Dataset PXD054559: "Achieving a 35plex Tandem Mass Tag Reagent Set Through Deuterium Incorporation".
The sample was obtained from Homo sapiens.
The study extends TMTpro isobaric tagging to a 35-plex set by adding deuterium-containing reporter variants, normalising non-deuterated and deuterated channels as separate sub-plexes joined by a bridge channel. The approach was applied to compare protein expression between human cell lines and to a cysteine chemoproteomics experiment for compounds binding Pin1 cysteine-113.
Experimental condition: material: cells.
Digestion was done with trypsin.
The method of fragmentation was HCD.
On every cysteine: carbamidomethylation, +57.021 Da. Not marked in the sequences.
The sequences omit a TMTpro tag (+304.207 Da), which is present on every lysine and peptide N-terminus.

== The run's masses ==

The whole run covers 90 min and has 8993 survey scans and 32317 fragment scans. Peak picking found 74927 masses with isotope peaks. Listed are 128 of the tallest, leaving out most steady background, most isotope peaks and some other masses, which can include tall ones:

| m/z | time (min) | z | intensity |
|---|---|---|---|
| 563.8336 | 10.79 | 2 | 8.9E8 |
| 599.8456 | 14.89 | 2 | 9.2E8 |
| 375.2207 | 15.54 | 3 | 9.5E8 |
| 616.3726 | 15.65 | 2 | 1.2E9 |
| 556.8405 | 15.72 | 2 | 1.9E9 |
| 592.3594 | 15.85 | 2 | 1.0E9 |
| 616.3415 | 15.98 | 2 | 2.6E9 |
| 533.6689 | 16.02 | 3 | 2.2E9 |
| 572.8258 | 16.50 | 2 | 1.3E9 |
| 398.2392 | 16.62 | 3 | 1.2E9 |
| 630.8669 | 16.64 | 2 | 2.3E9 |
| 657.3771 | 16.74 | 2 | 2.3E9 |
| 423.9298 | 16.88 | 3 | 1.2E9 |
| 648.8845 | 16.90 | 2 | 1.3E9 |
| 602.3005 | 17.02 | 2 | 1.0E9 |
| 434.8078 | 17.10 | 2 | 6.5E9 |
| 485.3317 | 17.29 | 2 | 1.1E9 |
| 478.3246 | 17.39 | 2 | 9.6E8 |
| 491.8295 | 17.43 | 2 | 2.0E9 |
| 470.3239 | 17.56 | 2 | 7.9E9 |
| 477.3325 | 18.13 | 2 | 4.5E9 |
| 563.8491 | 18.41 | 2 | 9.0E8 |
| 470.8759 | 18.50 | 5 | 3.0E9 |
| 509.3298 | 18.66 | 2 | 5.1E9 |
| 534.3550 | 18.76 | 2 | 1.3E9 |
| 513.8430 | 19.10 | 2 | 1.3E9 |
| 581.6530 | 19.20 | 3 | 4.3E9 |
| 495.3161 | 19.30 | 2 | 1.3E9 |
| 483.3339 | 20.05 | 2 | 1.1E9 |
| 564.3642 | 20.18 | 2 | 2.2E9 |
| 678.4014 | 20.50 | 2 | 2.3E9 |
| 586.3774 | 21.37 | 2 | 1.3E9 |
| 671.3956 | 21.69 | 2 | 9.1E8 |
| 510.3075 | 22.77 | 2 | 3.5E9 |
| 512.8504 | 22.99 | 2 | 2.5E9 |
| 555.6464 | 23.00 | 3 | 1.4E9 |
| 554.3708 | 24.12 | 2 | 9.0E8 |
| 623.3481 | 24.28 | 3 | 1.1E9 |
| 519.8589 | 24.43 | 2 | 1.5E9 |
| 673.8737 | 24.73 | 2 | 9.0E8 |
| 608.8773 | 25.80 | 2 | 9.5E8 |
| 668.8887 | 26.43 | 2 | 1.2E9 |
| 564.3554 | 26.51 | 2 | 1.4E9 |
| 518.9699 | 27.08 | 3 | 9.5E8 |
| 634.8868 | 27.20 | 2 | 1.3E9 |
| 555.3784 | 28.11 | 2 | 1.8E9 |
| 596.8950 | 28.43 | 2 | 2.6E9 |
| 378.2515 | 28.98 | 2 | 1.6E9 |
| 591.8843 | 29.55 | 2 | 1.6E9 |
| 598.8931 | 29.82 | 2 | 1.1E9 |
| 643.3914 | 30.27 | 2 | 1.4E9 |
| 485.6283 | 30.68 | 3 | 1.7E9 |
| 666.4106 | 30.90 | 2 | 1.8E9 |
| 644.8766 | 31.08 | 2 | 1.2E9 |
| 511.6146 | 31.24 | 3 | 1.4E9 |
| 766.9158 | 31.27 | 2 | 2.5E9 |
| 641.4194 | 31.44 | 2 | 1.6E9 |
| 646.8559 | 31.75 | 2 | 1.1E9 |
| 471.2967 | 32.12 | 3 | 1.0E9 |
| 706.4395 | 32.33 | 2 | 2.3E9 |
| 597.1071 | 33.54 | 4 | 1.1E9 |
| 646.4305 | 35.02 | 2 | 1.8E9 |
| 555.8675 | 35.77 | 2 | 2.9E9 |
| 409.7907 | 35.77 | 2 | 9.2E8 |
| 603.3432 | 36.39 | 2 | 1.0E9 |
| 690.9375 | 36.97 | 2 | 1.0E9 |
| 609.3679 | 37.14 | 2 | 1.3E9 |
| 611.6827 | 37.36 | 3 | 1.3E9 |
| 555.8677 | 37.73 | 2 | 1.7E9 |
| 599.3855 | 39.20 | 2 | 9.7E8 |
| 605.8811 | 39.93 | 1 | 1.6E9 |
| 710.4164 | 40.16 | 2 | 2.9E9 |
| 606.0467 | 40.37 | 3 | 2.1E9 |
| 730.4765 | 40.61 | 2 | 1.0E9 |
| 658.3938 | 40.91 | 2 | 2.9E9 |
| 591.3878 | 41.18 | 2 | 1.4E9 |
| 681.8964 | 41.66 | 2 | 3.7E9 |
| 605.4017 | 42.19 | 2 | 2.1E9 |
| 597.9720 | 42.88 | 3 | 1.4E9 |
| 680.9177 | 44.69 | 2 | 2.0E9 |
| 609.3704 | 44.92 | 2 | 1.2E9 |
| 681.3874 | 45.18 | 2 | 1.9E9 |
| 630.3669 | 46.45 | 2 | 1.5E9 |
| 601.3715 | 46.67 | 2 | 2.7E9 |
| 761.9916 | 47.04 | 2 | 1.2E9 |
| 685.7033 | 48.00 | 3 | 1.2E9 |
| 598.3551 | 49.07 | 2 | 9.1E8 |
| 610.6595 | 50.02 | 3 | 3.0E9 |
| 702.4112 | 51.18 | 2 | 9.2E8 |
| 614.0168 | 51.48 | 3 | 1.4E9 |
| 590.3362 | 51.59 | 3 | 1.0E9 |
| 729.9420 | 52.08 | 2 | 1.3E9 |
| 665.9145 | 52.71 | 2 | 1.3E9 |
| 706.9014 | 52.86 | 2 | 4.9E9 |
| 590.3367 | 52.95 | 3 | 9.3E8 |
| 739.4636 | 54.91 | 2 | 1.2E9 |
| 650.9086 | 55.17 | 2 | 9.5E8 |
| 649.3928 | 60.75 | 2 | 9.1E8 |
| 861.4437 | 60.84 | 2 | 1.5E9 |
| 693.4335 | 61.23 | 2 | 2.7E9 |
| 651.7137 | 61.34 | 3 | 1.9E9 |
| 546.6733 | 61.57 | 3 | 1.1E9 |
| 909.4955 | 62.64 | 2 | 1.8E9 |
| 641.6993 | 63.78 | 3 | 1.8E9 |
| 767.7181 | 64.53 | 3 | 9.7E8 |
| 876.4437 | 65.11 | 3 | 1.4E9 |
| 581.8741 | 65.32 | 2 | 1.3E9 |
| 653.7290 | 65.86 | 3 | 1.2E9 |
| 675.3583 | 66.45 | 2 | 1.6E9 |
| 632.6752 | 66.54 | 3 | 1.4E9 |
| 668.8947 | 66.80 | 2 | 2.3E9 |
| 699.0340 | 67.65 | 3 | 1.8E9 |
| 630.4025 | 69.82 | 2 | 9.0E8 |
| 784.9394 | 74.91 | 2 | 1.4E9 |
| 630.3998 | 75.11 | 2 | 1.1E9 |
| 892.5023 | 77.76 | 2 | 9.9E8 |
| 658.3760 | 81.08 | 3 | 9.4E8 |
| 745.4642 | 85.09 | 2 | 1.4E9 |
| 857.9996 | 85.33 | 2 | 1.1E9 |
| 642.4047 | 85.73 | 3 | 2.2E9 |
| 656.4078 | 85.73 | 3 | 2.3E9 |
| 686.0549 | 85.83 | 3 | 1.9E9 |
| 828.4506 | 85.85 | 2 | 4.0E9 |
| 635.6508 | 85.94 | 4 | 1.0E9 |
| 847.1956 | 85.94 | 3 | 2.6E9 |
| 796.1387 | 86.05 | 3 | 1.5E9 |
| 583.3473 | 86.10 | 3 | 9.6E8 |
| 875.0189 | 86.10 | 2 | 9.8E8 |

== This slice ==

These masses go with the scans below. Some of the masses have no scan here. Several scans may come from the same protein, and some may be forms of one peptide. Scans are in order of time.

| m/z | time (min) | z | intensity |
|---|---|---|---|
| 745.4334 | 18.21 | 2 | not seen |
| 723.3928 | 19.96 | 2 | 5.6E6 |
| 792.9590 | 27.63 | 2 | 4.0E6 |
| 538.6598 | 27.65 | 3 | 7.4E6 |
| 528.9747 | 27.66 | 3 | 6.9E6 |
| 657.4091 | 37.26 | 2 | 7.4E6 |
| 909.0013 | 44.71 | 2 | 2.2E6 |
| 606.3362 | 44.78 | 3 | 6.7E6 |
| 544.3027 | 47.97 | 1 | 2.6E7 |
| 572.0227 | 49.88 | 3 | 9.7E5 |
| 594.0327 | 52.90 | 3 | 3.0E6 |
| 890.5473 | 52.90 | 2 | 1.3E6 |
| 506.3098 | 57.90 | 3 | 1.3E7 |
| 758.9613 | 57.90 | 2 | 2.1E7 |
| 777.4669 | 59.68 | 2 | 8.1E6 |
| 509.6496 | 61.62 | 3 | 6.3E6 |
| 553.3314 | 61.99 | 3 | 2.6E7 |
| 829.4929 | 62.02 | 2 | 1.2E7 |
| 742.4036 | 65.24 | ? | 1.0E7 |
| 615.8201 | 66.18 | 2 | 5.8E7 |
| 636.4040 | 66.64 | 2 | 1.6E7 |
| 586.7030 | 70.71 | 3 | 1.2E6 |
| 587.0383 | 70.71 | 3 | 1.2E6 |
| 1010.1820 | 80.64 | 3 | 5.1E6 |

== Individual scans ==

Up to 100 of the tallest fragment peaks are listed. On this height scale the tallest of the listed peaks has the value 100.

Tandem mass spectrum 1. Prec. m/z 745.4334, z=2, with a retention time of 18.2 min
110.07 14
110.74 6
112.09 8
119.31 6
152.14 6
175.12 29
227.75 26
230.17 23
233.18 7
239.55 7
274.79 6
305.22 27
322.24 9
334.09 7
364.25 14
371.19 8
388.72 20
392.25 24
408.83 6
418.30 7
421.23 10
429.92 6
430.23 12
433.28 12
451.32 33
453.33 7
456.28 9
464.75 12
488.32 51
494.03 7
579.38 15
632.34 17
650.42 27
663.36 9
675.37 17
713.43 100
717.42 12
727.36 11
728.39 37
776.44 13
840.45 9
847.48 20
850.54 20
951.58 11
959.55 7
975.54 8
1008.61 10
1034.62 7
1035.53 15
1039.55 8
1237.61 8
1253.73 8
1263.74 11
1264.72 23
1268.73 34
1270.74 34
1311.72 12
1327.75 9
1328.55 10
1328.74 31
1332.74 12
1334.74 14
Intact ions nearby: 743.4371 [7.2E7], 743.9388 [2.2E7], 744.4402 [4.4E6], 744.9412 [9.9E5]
First choice: SM[+15.9949]TSLAQK 99%
Source protein: DmX-like protein 1 (DMXL1, Q9Y485)
Peak identities:
- 713.43: parent-CH4SO++
- 451.32: y1
- 305.22: cleaved tag
- 650.42: y3
- 392.25: b1
- 850.54: y5
- 847.48: b6-CH4SO
- 579.38: y2
- 364.25: a1
- 727.36: b4
- 951.58: y6
- 663.36: b4-CH4SO
- 840.45: b5
- 1039.55: b7
- 975.54: b7-CH4SO
- 1034.62: y7-CH4SO

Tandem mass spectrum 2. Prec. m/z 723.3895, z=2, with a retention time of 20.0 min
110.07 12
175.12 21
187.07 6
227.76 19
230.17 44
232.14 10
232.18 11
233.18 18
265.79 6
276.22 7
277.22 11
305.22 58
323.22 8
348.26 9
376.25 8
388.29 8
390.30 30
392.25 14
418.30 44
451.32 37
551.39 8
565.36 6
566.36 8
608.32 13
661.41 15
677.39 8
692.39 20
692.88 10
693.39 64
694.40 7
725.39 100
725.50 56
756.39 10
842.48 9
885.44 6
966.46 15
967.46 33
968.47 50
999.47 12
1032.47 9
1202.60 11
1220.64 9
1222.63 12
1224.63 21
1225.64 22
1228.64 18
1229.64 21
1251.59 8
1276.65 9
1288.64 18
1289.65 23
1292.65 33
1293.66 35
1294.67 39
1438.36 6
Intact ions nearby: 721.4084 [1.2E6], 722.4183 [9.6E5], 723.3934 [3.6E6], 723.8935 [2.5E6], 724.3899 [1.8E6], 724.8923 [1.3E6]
First choice: no reliable match

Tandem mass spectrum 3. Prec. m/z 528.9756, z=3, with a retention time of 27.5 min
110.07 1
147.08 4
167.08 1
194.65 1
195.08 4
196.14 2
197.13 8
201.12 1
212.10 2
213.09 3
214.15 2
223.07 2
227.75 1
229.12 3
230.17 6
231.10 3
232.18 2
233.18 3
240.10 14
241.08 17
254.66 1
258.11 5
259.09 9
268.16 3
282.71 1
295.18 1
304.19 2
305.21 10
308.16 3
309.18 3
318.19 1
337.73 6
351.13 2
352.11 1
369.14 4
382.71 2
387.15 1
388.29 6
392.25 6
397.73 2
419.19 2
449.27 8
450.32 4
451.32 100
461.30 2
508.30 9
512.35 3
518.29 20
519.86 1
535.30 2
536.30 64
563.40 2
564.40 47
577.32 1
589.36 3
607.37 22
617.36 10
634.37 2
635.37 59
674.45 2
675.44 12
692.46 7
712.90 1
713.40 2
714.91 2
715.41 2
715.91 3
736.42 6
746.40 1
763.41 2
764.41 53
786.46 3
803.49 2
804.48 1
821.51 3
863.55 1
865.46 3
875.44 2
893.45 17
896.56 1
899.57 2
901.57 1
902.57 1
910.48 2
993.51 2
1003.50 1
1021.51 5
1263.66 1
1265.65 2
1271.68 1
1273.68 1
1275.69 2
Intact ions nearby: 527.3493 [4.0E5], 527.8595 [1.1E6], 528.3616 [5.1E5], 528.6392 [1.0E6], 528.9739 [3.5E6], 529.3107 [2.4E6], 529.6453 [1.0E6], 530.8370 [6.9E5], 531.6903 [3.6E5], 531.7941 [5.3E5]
First choice: SGSVEEQLK 99%
Source protein: NAD(P)H oxidoreductase RTN4IP1, mitochondrial (RTN4IP1, Q8WWV3)
Peak identities:
- 451.32: y1
- 536.30: b3
- 635.37: b4
- 764.41: b5
- 564.40: y2
- 607.37: a4
- 518.29: b3-H2O
- 893.45: b6
- 241.08: internal EE-H2O
- 240.10: internal EQ-H2O
- 675.44: y3-NH3
- 617.36: b4-H2O
- 305.21: cleaved tag
- 508.30: a3
- 259.09: internal EE
- 449.27: b2
- 692.46: y3
- 736.42: a5
- 392.25: b1
- 258.11: internal EQ
- 1021.51: b7
- 369.14: internal EEQ-H2O
- 865.46: a6
- 229.12: internal VE
- 821.51: y4
- 231.10: internal EE-CO
- 674.45: y3-H2O
- 875.44: b6-H2O
- 993.51: a7
- 803.49: y4-H2O
- 804.48: y4-NH3
- 746.40: b5-H2O
- 282.71: y2++
- 201.12: internal VE-CO
- 387.15: internal EEQ
- 1003.50: b7-H2O

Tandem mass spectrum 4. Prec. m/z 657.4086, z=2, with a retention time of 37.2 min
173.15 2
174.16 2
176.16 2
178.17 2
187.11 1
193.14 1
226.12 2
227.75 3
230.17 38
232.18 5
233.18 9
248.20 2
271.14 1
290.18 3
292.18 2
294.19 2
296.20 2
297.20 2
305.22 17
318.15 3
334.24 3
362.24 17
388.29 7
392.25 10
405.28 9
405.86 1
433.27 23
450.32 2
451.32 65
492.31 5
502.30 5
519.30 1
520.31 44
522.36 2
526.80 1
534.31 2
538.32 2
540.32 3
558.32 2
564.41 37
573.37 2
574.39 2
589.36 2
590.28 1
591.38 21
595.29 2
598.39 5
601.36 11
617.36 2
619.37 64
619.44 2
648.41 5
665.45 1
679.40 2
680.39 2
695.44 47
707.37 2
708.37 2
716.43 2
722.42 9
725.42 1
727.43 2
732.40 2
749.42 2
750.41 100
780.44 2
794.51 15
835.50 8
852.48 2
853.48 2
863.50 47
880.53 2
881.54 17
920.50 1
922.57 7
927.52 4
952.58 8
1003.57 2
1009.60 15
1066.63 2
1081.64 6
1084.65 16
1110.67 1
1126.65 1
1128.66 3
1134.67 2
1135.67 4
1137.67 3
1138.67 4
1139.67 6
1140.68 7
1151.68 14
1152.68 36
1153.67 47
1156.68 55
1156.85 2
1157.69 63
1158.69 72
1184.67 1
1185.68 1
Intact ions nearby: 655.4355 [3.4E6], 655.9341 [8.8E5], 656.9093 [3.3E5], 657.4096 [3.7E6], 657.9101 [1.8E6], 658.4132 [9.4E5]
First choice: GASVMIK 99%
Source protein: DmX-like protein 1 (DMXL1, Q9Y485)
Peak identities:
- 750.41: b5
- 451.32: y1
- 619.37: b4
- 695.44: y3
- 863.50: b6
- 520.31: b3
- 564.41: y2
- 433.27: b2
- 591.38: a4
- 362.24: b1
- 881.54: y5
- 305.22: cleaved tag
- 794.51: y4
- 601.36: b4-H2O
- 405.28: a2
- 722.42: a5
- 952.58: y6
- 835.50: a6
- 492.31: a3
- 648.41: parent-H2O++
- 502.30: b3-H2O
- 334.24: a1
- 318.15: internal SVM
- 732.40: b5-H2O
- 187.11: internal SV

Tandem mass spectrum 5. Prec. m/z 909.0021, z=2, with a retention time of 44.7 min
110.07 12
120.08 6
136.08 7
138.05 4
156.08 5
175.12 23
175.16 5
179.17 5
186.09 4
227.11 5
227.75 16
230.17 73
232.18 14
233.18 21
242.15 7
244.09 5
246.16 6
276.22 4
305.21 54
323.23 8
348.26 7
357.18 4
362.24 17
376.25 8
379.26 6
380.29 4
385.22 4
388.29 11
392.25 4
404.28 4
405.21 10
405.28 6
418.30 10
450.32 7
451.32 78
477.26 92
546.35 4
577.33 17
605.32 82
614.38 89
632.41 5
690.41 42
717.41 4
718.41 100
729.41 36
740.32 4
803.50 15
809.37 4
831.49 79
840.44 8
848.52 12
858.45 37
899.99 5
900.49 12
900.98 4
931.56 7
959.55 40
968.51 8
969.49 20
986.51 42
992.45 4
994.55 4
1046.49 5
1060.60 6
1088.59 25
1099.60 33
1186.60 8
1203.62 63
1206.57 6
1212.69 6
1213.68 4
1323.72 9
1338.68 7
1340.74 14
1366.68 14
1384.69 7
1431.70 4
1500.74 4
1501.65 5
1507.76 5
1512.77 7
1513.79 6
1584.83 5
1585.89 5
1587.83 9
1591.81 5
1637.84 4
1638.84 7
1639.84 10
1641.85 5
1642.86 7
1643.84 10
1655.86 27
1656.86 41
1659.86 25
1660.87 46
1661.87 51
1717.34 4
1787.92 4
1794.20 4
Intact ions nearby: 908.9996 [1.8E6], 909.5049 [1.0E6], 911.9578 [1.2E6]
First choice: GDQLLQEDYK 99%
Source protein: Flap endonuclease GEN homolog 1 (GEN1, Q17RS7)
Peak identities:
- 718.41: b4
- 477.26: b2
- 614.38: y2
- 605.32: b3
- 831.49: b5
- 451.32: y1
- 1203.62: b8
- 305.21: cleaved tag
- 690.41: a4
- 986.51: y5
- 959.55: b6
- 858.45: y4
- 729.41: y3
- 1099.60: y6
- 1088.59: b7
- 969.49: y5-NH3
- 362.24: b1
- 577.33: a3
- 803.50: a5
- 1366.68: b9
- 1340.74: y8
- 900.49: parent-NH3++
- 1323.72: y8-NH3
- 840.44: y4-H2O
- 968.51: y5-H2O
- 242.15: internal QL
- 931.56: a6
- 136.08: imm(Y)
- 1338.68: a9
- 1212.69: y7
- 1060.60: a7
- 244.09: internal DQ
- 357.18: internal DQL

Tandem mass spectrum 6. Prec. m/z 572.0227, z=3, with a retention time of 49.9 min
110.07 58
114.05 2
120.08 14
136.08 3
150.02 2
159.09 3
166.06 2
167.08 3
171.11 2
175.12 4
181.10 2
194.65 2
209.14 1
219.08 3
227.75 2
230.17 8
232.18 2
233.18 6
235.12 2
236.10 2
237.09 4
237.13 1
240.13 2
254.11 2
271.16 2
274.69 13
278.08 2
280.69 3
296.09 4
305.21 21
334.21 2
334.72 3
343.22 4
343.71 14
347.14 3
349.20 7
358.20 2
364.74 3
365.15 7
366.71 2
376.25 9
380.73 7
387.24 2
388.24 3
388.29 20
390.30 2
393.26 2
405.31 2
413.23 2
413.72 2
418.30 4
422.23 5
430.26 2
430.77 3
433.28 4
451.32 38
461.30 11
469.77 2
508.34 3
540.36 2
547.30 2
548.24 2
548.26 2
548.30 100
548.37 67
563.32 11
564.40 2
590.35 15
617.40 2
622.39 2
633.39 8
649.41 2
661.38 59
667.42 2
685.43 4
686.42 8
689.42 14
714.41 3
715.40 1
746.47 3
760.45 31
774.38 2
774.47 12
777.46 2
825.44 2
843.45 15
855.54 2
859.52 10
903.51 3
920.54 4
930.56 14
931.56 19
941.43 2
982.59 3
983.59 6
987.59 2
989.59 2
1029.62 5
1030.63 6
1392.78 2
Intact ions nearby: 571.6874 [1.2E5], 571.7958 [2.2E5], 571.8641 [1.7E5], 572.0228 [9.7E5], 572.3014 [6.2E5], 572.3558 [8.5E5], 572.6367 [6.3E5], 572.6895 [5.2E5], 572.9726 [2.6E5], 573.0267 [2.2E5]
First choice: LGDVAVAVHPK 99%
Source protein: Valine--tRNA ligase (VARS1, P26640)
Peak identities:
- 548.37: y2
- 110.07: imm(H)
- 451.32: y1
- 760.45: b5
- 305.21: cleaved tag
- 590.35: b3
- 689.42: b4
- 930.56: b7
- 274.69: y2++
- 859.52: b6
- 1029.62: b8
- 685.43: y3
- 418.30: b1
- 343.22: y3++
- 855.54: y5
- 667.42: y3-H2O
- 390.30: a1

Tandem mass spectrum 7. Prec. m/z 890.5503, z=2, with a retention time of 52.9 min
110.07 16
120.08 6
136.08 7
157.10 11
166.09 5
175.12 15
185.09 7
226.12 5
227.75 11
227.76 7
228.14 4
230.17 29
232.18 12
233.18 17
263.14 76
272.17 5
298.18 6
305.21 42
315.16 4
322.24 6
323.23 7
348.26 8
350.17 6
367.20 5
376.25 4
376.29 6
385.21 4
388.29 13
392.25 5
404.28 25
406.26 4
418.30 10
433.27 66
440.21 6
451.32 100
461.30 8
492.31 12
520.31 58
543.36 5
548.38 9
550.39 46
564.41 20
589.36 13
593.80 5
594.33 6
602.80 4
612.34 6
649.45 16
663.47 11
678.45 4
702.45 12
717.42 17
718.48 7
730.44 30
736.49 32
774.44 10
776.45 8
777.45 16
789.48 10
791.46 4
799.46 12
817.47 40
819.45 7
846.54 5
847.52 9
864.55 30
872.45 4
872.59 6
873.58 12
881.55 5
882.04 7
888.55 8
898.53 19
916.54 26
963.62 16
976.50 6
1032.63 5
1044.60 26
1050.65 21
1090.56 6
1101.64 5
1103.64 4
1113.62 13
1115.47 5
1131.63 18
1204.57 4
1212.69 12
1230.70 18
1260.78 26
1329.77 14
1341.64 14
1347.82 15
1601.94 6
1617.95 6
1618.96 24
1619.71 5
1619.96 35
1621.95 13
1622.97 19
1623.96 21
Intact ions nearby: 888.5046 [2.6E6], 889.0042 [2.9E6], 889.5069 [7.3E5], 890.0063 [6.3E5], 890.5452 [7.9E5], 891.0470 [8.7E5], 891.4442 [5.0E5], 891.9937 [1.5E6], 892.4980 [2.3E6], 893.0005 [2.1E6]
First choice: QSPLSVQSVVK 90%
Source protein: Histone-lysine N-methyltransferase NSD2 (NSD2, O96028)
Peak identities:
- 451.32: y1
- 433.27: b1
- 520.31: b2
- 550.39: y2
- 305.21: cleaved tag
- 817.47: b5
- 736.49: y4
- 864.55: y5
- 730.44: b4
- 916.54: b6
- 1044.60: b7
- 1260.78: y9
- 1050.65: y7
- 898.53: b6-H2O
- 1131.63: b8
- 1230.70: b9
- 649.45: y3
- 963.62: y6
- 1347.82: y10
- 1329.77: b10
- 1113.62: b8-H2O
- 589.36: a3
- 799.46: b5-H2O
- 702.45: a4
- 492.31: a2
- 1212.69: b9-H2O
- 157.10: internal SP-CO
- 789.48: a5
- 847.52: y5-NH3
- 888.55: a6
- 882.04: parent-NH3++
- 185.09: internal SP
- 718.48: y4-H2O
- 612.34: internal PLSVQS
- 298.18: internal SPL
- 846.54: y5-H2O
- 1032.63: y7-H2O
- 315.16: internal SVQ
- 385.21: internal SPLS
- 1103.64: a8
- 228.14: internal VQ

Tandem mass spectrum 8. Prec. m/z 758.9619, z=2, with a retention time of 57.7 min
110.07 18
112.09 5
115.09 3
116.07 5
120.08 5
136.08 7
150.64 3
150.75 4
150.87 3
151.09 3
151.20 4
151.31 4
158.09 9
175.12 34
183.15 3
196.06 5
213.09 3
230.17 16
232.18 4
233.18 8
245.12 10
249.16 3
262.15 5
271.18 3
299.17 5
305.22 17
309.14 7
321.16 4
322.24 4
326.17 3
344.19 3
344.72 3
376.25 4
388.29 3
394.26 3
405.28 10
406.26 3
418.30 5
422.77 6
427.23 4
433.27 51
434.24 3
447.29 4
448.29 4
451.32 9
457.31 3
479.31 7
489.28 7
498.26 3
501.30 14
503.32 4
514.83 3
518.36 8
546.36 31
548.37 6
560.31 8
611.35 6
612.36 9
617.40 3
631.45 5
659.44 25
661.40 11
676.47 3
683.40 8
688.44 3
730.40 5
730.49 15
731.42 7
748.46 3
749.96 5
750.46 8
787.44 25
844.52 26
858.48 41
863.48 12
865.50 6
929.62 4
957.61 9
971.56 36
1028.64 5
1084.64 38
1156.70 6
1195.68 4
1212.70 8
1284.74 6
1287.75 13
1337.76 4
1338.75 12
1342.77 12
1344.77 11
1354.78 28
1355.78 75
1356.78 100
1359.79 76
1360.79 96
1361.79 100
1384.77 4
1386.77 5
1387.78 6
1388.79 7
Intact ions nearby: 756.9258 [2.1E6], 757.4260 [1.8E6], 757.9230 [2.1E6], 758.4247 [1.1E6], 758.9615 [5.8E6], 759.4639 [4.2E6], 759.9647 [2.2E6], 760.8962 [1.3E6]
First choice: QLLAGGIAGAVSR 99%
Source protein: Mitochondrial adenyl nucleotide antiporter SLC25A24 (SLC25A24, Q6NUK1)
Peak identities:
- 433.27: b1
- 858.48: y10
- 1084.64: y12
- 971.56: y11
- 175.12: y1
- 546.36: b2
- 844.52: b6
- 659.44: b3
- 787.44: y9
- 305.22: cleaved tag
- 730.49: b4
- 245.12: y2-NH3
- 405.28: a1
- 957.61: b7
- 158.09: y1-NH3
- 750.46: parent-H2O++ iso1
- 518.36: a2
- 560.31: y6
- 489.28: y5
- 1156.70: b10
- 1028.64: b8
- 262.15: y2
- 631.45: a3
- 749.96: parent-H2O++
- 112.09: imm(R-NH3)
- 299.17: internal LAGG
- 344.19: y3-NH3

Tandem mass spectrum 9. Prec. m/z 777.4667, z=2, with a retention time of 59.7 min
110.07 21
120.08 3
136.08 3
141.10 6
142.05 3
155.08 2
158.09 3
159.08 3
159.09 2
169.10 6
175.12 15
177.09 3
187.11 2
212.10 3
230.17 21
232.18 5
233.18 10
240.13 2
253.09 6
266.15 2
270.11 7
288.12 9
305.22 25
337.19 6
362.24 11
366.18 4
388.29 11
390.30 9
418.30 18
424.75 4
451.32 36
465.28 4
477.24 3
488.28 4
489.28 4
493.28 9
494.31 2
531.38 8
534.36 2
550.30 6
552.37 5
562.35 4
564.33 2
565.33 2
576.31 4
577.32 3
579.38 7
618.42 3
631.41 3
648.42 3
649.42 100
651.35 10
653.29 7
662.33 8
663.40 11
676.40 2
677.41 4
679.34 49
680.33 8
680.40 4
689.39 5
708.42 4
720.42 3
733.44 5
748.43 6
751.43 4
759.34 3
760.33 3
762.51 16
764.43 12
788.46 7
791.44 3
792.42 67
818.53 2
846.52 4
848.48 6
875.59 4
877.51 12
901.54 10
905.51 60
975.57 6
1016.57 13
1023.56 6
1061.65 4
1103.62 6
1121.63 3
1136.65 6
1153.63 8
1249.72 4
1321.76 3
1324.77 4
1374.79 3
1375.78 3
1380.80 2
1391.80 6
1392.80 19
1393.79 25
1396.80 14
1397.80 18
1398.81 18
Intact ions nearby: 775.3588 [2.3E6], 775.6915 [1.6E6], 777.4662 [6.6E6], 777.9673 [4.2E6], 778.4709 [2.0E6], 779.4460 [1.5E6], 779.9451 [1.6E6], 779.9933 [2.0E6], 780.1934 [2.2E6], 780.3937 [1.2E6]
First choice: GMGELLPTK 99%
Source protein: Pumilio homolog 2 (PUM2, Q8TB72)
Peak identities:
- 649.42: y3
- 792.42: b5
- 905.51: b6
- 679.34: b4
- 451.32: y1
- 305.22: cleaved tag
- 762.51: y4
- 764.43: a5
- 877.51: a6
- 362.24: b1
- 651.35: a4
- 493.28: b2
- 550.30: b3
- 1103.62: b8
- 552.37: y2
- 875.59: y5
- 465.28: a2
- 1061.65: y7
- 631.41: y3-H2O
- 534.36: y2-H2O
- 494.31: y6-NH3++

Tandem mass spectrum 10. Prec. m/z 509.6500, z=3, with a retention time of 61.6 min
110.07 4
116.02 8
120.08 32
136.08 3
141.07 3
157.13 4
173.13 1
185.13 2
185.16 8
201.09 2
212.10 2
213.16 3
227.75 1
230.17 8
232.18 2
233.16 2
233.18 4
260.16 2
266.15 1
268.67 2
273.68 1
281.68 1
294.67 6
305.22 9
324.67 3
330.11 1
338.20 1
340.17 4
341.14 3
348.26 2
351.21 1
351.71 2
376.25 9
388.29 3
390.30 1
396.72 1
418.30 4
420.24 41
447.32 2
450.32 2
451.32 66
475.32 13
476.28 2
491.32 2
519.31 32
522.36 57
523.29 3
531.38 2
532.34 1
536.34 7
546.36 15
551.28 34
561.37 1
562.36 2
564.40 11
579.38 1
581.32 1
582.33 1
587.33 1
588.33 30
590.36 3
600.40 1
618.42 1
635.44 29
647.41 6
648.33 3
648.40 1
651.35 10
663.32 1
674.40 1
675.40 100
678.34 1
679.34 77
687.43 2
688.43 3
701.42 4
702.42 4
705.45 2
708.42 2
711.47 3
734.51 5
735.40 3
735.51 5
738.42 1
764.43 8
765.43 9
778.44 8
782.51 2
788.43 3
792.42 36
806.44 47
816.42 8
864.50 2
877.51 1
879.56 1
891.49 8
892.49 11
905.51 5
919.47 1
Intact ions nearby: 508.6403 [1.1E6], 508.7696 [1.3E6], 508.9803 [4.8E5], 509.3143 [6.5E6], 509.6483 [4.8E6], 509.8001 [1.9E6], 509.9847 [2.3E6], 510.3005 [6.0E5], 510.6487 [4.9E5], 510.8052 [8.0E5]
First choice: DVCIVLAK isolated at M+1 99%
Source protein: Charged multivesicular body protein 3 (CHMP3, Q9Y3E7)
Peak identities:
- 679.34: b3
- 451.32: y1
- 522.36: y2
- 420.24: b1
- 792.42: b4
- 519.31: b2
- 635.44: y3
- 892.49: b5 iso1
- 651.35: a3
- 305.22: cleaved tag
- 765.43: a4 iso1
- 185.16: internal IV-CO
- 764.43: a4
- 891.49: b5
- 735.51: y4 iso1
- 734.51: y4
- 157.13: internal LA-CO
- 213.16: internal IV
- 491.32: a2
- 185.13: internal LA
- 618.42: y3-NH3

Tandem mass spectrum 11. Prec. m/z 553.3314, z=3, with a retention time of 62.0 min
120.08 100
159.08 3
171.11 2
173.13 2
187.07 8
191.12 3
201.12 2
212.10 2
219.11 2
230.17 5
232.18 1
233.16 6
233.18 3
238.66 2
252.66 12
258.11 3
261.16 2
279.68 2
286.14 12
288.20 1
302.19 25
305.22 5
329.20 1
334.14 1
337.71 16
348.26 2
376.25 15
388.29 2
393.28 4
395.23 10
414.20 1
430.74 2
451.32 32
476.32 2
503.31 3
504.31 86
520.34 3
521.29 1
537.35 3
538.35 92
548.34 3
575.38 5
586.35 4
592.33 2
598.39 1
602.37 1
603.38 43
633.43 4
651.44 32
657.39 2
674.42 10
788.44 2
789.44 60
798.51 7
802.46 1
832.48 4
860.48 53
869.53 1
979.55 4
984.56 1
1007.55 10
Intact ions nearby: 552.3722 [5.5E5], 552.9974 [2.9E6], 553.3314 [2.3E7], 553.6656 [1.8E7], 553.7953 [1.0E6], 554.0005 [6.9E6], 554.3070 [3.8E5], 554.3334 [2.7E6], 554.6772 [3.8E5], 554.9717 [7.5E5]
First choice: AQVADAFLSK 99%
Source protein: Conserved oligomeric Golgi complex subunit 6 (COG6, Q9Y2V7)
Peak identities:
- 120.08: imm(F)
- 538.35: y2
- 504.31: b2
- 789.44: b5
- 860.48: b6
- 603.38: b3
- 451.32: y1
- 651.44: y3
- 376.25: b1
- 286.14: internal VAD
- 674.42: b4
- 1007.55: b7
- 187.07: internal AD
- 798.51: y4
- 233.16: internal FL-CO
- 305.22: cleaved tag
- 575.38: a3
- 832.48: a6
- 586.35: b3-NH3
- 979.55: a7
- 633.43: y3-H2O
- 191.12: internal AF-CO
- 258.11: internal ADA
- 520.34: y2-H2O
- 159.08: internal AD-CO
- 476.32: a2
- 201.12: internal LS
- 173.13: internal LS-CO
- 657.39: b4-NH3
- 261.16: internal FL
- 171.11: internal VA
- 219.11: internal AF
- 348.26: a1
- 414.20: internal QVAD
- 984.56: y6
- 334.14: internal DAF

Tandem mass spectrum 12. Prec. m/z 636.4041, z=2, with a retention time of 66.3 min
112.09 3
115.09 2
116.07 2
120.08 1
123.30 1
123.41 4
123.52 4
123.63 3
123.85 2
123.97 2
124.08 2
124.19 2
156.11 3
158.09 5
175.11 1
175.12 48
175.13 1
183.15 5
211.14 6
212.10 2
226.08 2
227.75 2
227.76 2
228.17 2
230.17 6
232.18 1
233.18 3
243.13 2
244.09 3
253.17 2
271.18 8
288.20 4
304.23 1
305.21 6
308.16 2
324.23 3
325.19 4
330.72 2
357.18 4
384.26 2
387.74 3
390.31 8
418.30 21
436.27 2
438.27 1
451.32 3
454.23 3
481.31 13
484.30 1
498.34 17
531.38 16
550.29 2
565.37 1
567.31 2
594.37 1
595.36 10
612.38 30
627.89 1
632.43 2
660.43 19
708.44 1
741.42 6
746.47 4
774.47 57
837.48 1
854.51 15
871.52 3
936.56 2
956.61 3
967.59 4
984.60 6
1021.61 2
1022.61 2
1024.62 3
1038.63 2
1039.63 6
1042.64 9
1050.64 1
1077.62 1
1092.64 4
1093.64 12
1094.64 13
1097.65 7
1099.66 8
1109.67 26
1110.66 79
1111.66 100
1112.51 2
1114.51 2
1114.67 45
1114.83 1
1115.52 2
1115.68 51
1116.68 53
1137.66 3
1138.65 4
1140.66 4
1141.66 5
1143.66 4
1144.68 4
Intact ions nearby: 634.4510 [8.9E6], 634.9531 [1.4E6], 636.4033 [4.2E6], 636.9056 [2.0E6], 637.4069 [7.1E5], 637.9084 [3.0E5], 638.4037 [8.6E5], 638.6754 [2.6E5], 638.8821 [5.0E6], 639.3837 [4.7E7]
First choice: LIENPLLR 99%
Source protein: SHC SH2 domain-binding protein 1 (SHCBP1, Q8NEM2)
Peak identities:
- 774.47: b4
- 175.12: y1
- 612.38: y5
- 418.30: b1
- 660.43: b3
- 498.34: y4
- 531.38: b2
- 854.51: y7
- 481.31: y4-NH3
- 595.36: y5-NH3
- 390.31: a1
- 271.18: y2-NH3
- 741.42: y6
- 305.21: cleaved tag
- 984.60: b6
- 158.09: y1-NH3
- 288.20: y2
- 746.47: a4
- 325.19: internal NPL
- 357.18: internal IEN
- 324.23: internal PLL
- 871.52: b5
- 112.09: imm(R-NH3)
- 454.23: internal IENP
- 956.61: a6
- 632.43: a3
- 384.26: y3-NH3
- 837.48: y7-NH3
- 627.89: parent-NH3++
- 438.27: internal NPLL

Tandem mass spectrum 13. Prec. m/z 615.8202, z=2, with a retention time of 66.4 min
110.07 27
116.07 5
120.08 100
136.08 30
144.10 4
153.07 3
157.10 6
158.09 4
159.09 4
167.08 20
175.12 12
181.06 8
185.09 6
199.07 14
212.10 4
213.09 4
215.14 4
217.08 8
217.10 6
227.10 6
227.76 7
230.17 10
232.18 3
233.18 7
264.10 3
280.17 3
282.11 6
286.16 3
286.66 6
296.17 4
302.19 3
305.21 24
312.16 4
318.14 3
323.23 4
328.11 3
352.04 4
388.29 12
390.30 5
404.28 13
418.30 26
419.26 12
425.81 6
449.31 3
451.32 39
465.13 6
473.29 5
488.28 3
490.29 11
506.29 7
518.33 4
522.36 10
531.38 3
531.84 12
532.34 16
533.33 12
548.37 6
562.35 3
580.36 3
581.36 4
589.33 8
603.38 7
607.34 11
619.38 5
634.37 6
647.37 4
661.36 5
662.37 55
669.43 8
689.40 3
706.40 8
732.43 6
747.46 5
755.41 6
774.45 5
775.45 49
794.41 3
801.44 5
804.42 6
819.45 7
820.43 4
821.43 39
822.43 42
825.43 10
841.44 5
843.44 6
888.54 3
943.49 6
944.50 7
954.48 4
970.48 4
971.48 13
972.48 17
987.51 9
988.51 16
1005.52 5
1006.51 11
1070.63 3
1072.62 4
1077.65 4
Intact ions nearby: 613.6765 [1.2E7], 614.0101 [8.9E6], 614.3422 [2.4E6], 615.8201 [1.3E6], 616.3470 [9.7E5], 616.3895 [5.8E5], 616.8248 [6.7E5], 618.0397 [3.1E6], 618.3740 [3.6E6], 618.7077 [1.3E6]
First choice: no confident match

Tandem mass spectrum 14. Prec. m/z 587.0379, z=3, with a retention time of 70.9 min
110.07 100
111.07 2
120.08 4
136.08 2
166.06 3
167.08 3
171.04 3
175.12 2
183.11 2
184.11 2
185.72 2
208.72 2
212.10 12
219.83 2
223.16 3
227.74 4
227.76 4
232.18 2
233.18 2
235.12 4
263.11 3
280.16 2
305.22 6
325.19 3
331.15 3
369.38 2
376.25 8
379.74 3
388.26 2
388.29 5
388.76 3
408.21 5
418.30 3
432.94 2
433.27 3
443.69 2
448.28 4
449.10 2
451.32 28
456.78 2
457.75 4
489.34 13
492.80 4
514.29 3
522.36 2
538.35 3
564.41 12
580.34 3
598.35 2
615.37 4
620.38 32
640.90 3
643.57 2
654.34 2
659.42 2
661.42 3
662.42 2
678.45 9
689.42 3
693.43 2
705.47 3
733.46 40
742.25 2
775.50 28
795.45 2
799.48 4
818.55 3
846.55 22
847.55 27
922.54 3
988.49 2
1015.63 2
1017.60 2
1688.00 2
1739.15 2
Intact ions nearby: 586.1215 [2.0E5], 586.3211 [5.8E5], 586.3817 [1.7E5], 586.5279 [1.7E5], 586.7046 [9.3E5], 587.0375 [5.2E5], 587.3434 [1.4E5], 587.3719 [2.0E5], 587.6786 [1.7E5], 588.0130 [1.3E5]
First choice: ALMLLHPNIK isolated at M+1 99%
Source protein: Phospholipase D2 (PLD2, O14939)
Peak identities:
- 110.07: imm(H)
- 733.46: b4
- 620.38: b3
- 451.32: y1
- 775.50: y4
- 847.55: b5 iso1
- 846.55: b5
- 489.34: b2
- 564.41: y2
- 212.10: internal PN
- 678.45: y3
- 376.25: b1
- 305.22: cleaved tag
- 235.12: internal HP
- 818.55: a5
- 379.74: y4-NH3++
- 388.76: y4++ iso1
- 325.19: internal PNI
- 705.47: a4
- 661.42: y3-NH3
- 456.78: y5++
- 388.26: y4++
- 184.11: internal PN-CO

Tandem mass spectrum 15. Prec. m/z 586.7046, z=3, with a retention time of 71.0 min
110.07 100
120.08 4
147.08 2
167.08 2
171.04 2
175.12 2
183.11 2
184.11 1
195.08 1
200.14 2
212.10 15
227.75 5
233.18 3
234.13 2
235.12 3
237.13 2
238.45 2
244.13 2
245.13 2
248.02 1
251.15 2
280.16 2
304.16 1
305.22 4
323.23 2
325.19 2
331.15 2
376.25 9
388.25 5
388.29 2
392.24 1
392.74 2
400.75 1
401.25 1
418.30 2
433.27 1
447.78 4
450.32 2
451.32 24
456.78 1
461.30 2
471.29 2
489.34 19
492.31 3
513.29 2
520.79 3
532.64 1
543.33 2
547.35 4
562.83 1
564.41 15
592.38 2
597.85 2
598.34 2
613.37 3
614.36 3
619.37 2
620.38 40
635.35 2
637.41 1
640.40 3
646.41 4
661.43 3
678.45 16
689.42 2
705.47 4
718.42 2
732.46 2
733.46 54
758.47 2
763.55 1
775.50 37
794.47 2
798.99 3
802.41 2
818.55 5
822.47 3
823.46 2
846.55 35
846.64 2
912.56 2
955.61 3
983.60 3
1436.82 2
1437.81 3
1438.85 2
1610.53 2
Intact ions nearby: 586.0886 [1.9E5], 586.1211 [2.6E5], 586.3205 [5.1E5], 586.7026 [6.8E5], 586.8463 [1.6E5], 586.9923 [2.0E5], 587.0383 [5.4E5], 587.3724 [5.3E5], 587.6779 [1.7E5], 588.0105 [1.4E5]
First choice: ALMLLHPNIK 99%
Source protein: Phospholipase D2 (PLD2, O14939)
Peak identities:
- 110.07: imm(H)
- 733.46: b4
- 620.38: b3
- 775.50: y4
- 846.55: b5
- 451.32: y1
- 489.34: b2
- 678.45: y3
- 564.41: y2
- 212.10: internal PN
- 376.25: b1
- 388.25: y4++
- 818.55: a5
- 705.47: a4
- 305.22: cleaved tag
- 661.43: y3-NH3
- 955.61: a6
- 235.12: internal HP
- 983.60: b6
- 492.31: b6++
- 245.13: internal LM
- 325.19: internal PNI
- 758.47: y4-NH3
- 912.56: y5
- 251.15: internal LH
- 592.38: a3
- 597.85: b8++
- 184.11: internal PN-CO

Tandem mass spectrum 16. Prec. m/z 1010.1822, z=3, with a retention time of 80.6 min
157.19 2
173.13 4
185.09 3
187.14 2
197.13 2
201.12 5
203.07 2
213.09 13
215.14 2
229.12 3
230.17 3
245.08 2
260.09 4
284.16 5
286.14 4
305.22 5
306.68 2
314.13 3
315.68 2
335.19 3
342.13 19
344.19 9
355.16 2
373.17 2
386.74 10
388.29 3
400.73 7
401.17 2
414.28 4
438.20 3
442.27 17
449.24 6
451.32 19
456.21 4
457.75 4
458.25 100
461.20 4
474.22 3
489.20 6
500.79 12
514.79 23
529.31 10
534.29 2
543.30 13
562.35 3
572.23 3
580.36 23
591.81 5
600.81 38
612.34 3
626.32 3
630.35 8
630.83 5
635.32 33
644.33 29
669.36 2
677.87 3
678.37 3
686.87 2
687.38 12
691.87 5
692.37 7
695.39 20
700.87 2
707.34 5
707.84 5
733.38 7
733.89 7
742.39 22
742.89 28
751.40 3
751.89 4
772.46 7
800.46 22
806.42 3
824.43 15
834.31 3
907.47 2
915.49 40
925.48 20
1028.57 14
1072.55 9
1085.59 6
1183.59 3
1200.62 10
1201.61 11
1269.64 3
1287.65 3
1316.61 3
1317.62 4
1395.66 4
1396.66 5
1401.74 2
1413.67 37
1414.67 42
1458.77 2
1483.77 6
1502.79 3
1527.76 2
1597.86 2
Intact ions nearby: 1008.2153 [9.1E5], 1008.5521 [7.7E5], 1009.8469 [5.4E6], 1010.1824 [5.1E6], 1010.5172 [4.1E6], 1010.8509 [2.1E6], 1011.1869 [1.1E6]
First choice: HSTGIDIGDSLTIPDEFTEDEK isolated at M+1 99%
Source protein: Mitochondrial adenyl nucleotide antiporter SLC25A24 (SLC25A24, Q6NUK1)
Peak identities:
- 458.25: b6++
- 1414.67: y9 iso1
- 915.49: b6
- 600.81: b9++
- 1413.67: y9
- 635.32: b10-H2O++
- 644.33: b10++
- 742.89: b12-H2O++ iso1
- 580.36: y2
- 514.79: b7++
- 742.39: b12-H2O++
- 800.46: b5
- 925.48: y5
- 695.39: y3
- 451.32: y1
- 342.13: internal PDE
- 442.27: b1
- 824.43: y4
- 1028.57: b7
- 213.09: internal PD
- 543.30: b8++
- 687.38: b4
- 529.31: b2
- 1200.62: b9
- 1072.55: y6
- 344.19: b4++
- 630.35: b3
- 400.73: b5++
- 692.37: b11-H2O++ iso1
- 772.46: a5
- 1483.77: b12-H2O
- 489.20: internal PDEF
- 449.24: b6-H2O++
- 1085.59: b8
- 691.87: b11-H2O++
- 305.22: cleaved tag
- 201.12: internal SL
- 591.81: b9-H2O++
- 1396.66: y9-H2O iso1
- 707.84: y9++ iso1
- 707.34: y9++
- 414.28: a1
- 1317.62: y8 iso1
- 173.13: internal SL-CO
- 1395.66: y9-H2O
- 286.14: internal GID
- 260.09: internal GDS
- 751.89: b12++ iso1
- 335.19: b4-H2O++
- 1287.65: b10
- 1316.61: y8
- 229.12: internal ID
- 678.37: y3-NH3
- 806.42: y4-H2O
- 562.35: y2-H2O
- 1269.64: b10-H2O
- 1183.59: y7-H2O
- 612.34: b3-H2O
- 751.40: b12++
- 185.09: internal PD-CO
- 401.17: internal DIGD
- 907.47: y5-H2O
- 197.13: internal LT-H2O
- 187.14: internal LT-CO
- 373.17: internal IGDS
- 306.68: b3-H2O++
- 203.07: internal DS
- 315.68: b3++
- 245.08: internal DE
- 669.36: b4-H2O
- 215.14: internal LT
- 534.29: b8-H2O++
- 700.87: b11++

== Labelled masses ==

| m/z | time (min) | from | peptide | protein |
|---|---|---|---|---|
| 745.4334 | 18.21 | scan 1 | SM[+15.9949]TSLAQK | DMXL1 |
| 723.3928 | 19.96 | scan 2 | unassigned | - |
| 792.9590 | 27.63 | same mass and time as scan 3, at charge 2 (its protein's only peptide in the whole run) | SGSVEEQLK | RTN4IP1 (rests on one peptide) |
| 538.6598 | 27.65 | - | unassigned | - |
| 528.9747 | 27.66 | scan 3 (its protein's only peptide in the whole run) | SGSVEEQLK | RTN4IP1 (rests on one peptide) |
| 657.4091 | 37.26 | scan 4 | GASVMIK | DMXL1 |
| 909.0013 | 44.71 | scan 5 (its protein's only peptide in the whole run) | GDQLLQEDYK | GEN1 (rests on one peptide) |
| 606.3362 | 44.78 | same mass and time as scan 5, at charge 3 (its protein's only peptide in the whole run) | GDQLLQEDYK | GEN1 (rests on one peptide) |
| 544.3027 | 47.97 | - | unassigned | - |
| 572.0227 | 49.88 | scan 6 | LGDVAVAVHPK | VARS1 |
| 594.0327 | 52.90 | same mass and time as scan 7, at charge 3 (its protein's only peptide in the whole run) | QSPLSVQSVVK | NSD2 (rests on one peptide) |
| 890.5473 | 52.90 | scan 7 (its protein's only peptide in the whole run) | QSPLSVQSVVK | NSD2 (rests on one peptide) |
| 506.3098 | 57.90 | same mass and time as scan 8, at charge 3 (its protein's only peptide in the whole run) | QLLAGGIAGAVSR | SLC25A24 (rests on one peptide) |
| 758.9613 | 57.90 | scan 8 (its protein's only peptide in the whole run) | QLLAGGIAGAVSR | SLC25A24 (rests on one peptide) |
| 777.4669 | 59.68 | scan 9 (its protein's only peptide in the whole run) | GMGELLPTK | PUM2 (rests on one peptide) |
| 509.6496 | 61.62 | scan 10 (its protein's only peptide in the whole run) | DVCIVLAK isolated at M+1 | CHMP3 (rests on one peptide) |
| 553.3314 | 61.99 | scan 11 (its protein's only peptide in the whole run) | AQVADAFLSK | COG6 (rests on one peptide) |
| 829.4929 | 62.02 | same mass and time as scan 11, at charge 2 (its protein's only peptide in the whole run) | AQVADAFLSK | COG6 (rests on one peptide) |
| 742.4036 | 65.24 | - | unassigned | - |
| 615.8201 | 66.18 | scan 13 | unassigned | - |
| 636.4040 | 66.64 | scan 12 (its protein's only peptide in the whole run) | LIENPLLR | SHCBP1 (rests on one peptide) |
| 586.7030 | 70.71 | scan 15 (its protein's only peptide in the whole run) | ALMLLHPNIK | PLD2 (rests on one peptide) |
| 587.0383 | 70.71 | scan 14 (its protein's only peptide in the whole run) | ALMLLHPNIK isolated at M+1 | PLD2 (rests on one peptide) |
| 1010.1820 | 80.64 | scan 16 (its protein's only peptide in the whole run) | HSTGIDIGDSLTIPDEFTEDEK isolated at M+1 | SLC25A24 (rests on one peptide) |

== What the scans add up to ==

- Scans 1 and 4: 2 peptides of DmX-like protein 1 (DMXL1, Q9Y485). These scans cover residues 1285-1292 and 2735-2741 of its 3027 residues.
- Scans 8 and 16: 2 peptides of Mitochondrial adenyl nucleotide antiporter SLC25A24 (SLC25A24, Q6NUK1). These scans cover residues 168-189 and 197-209 of its 477 residues.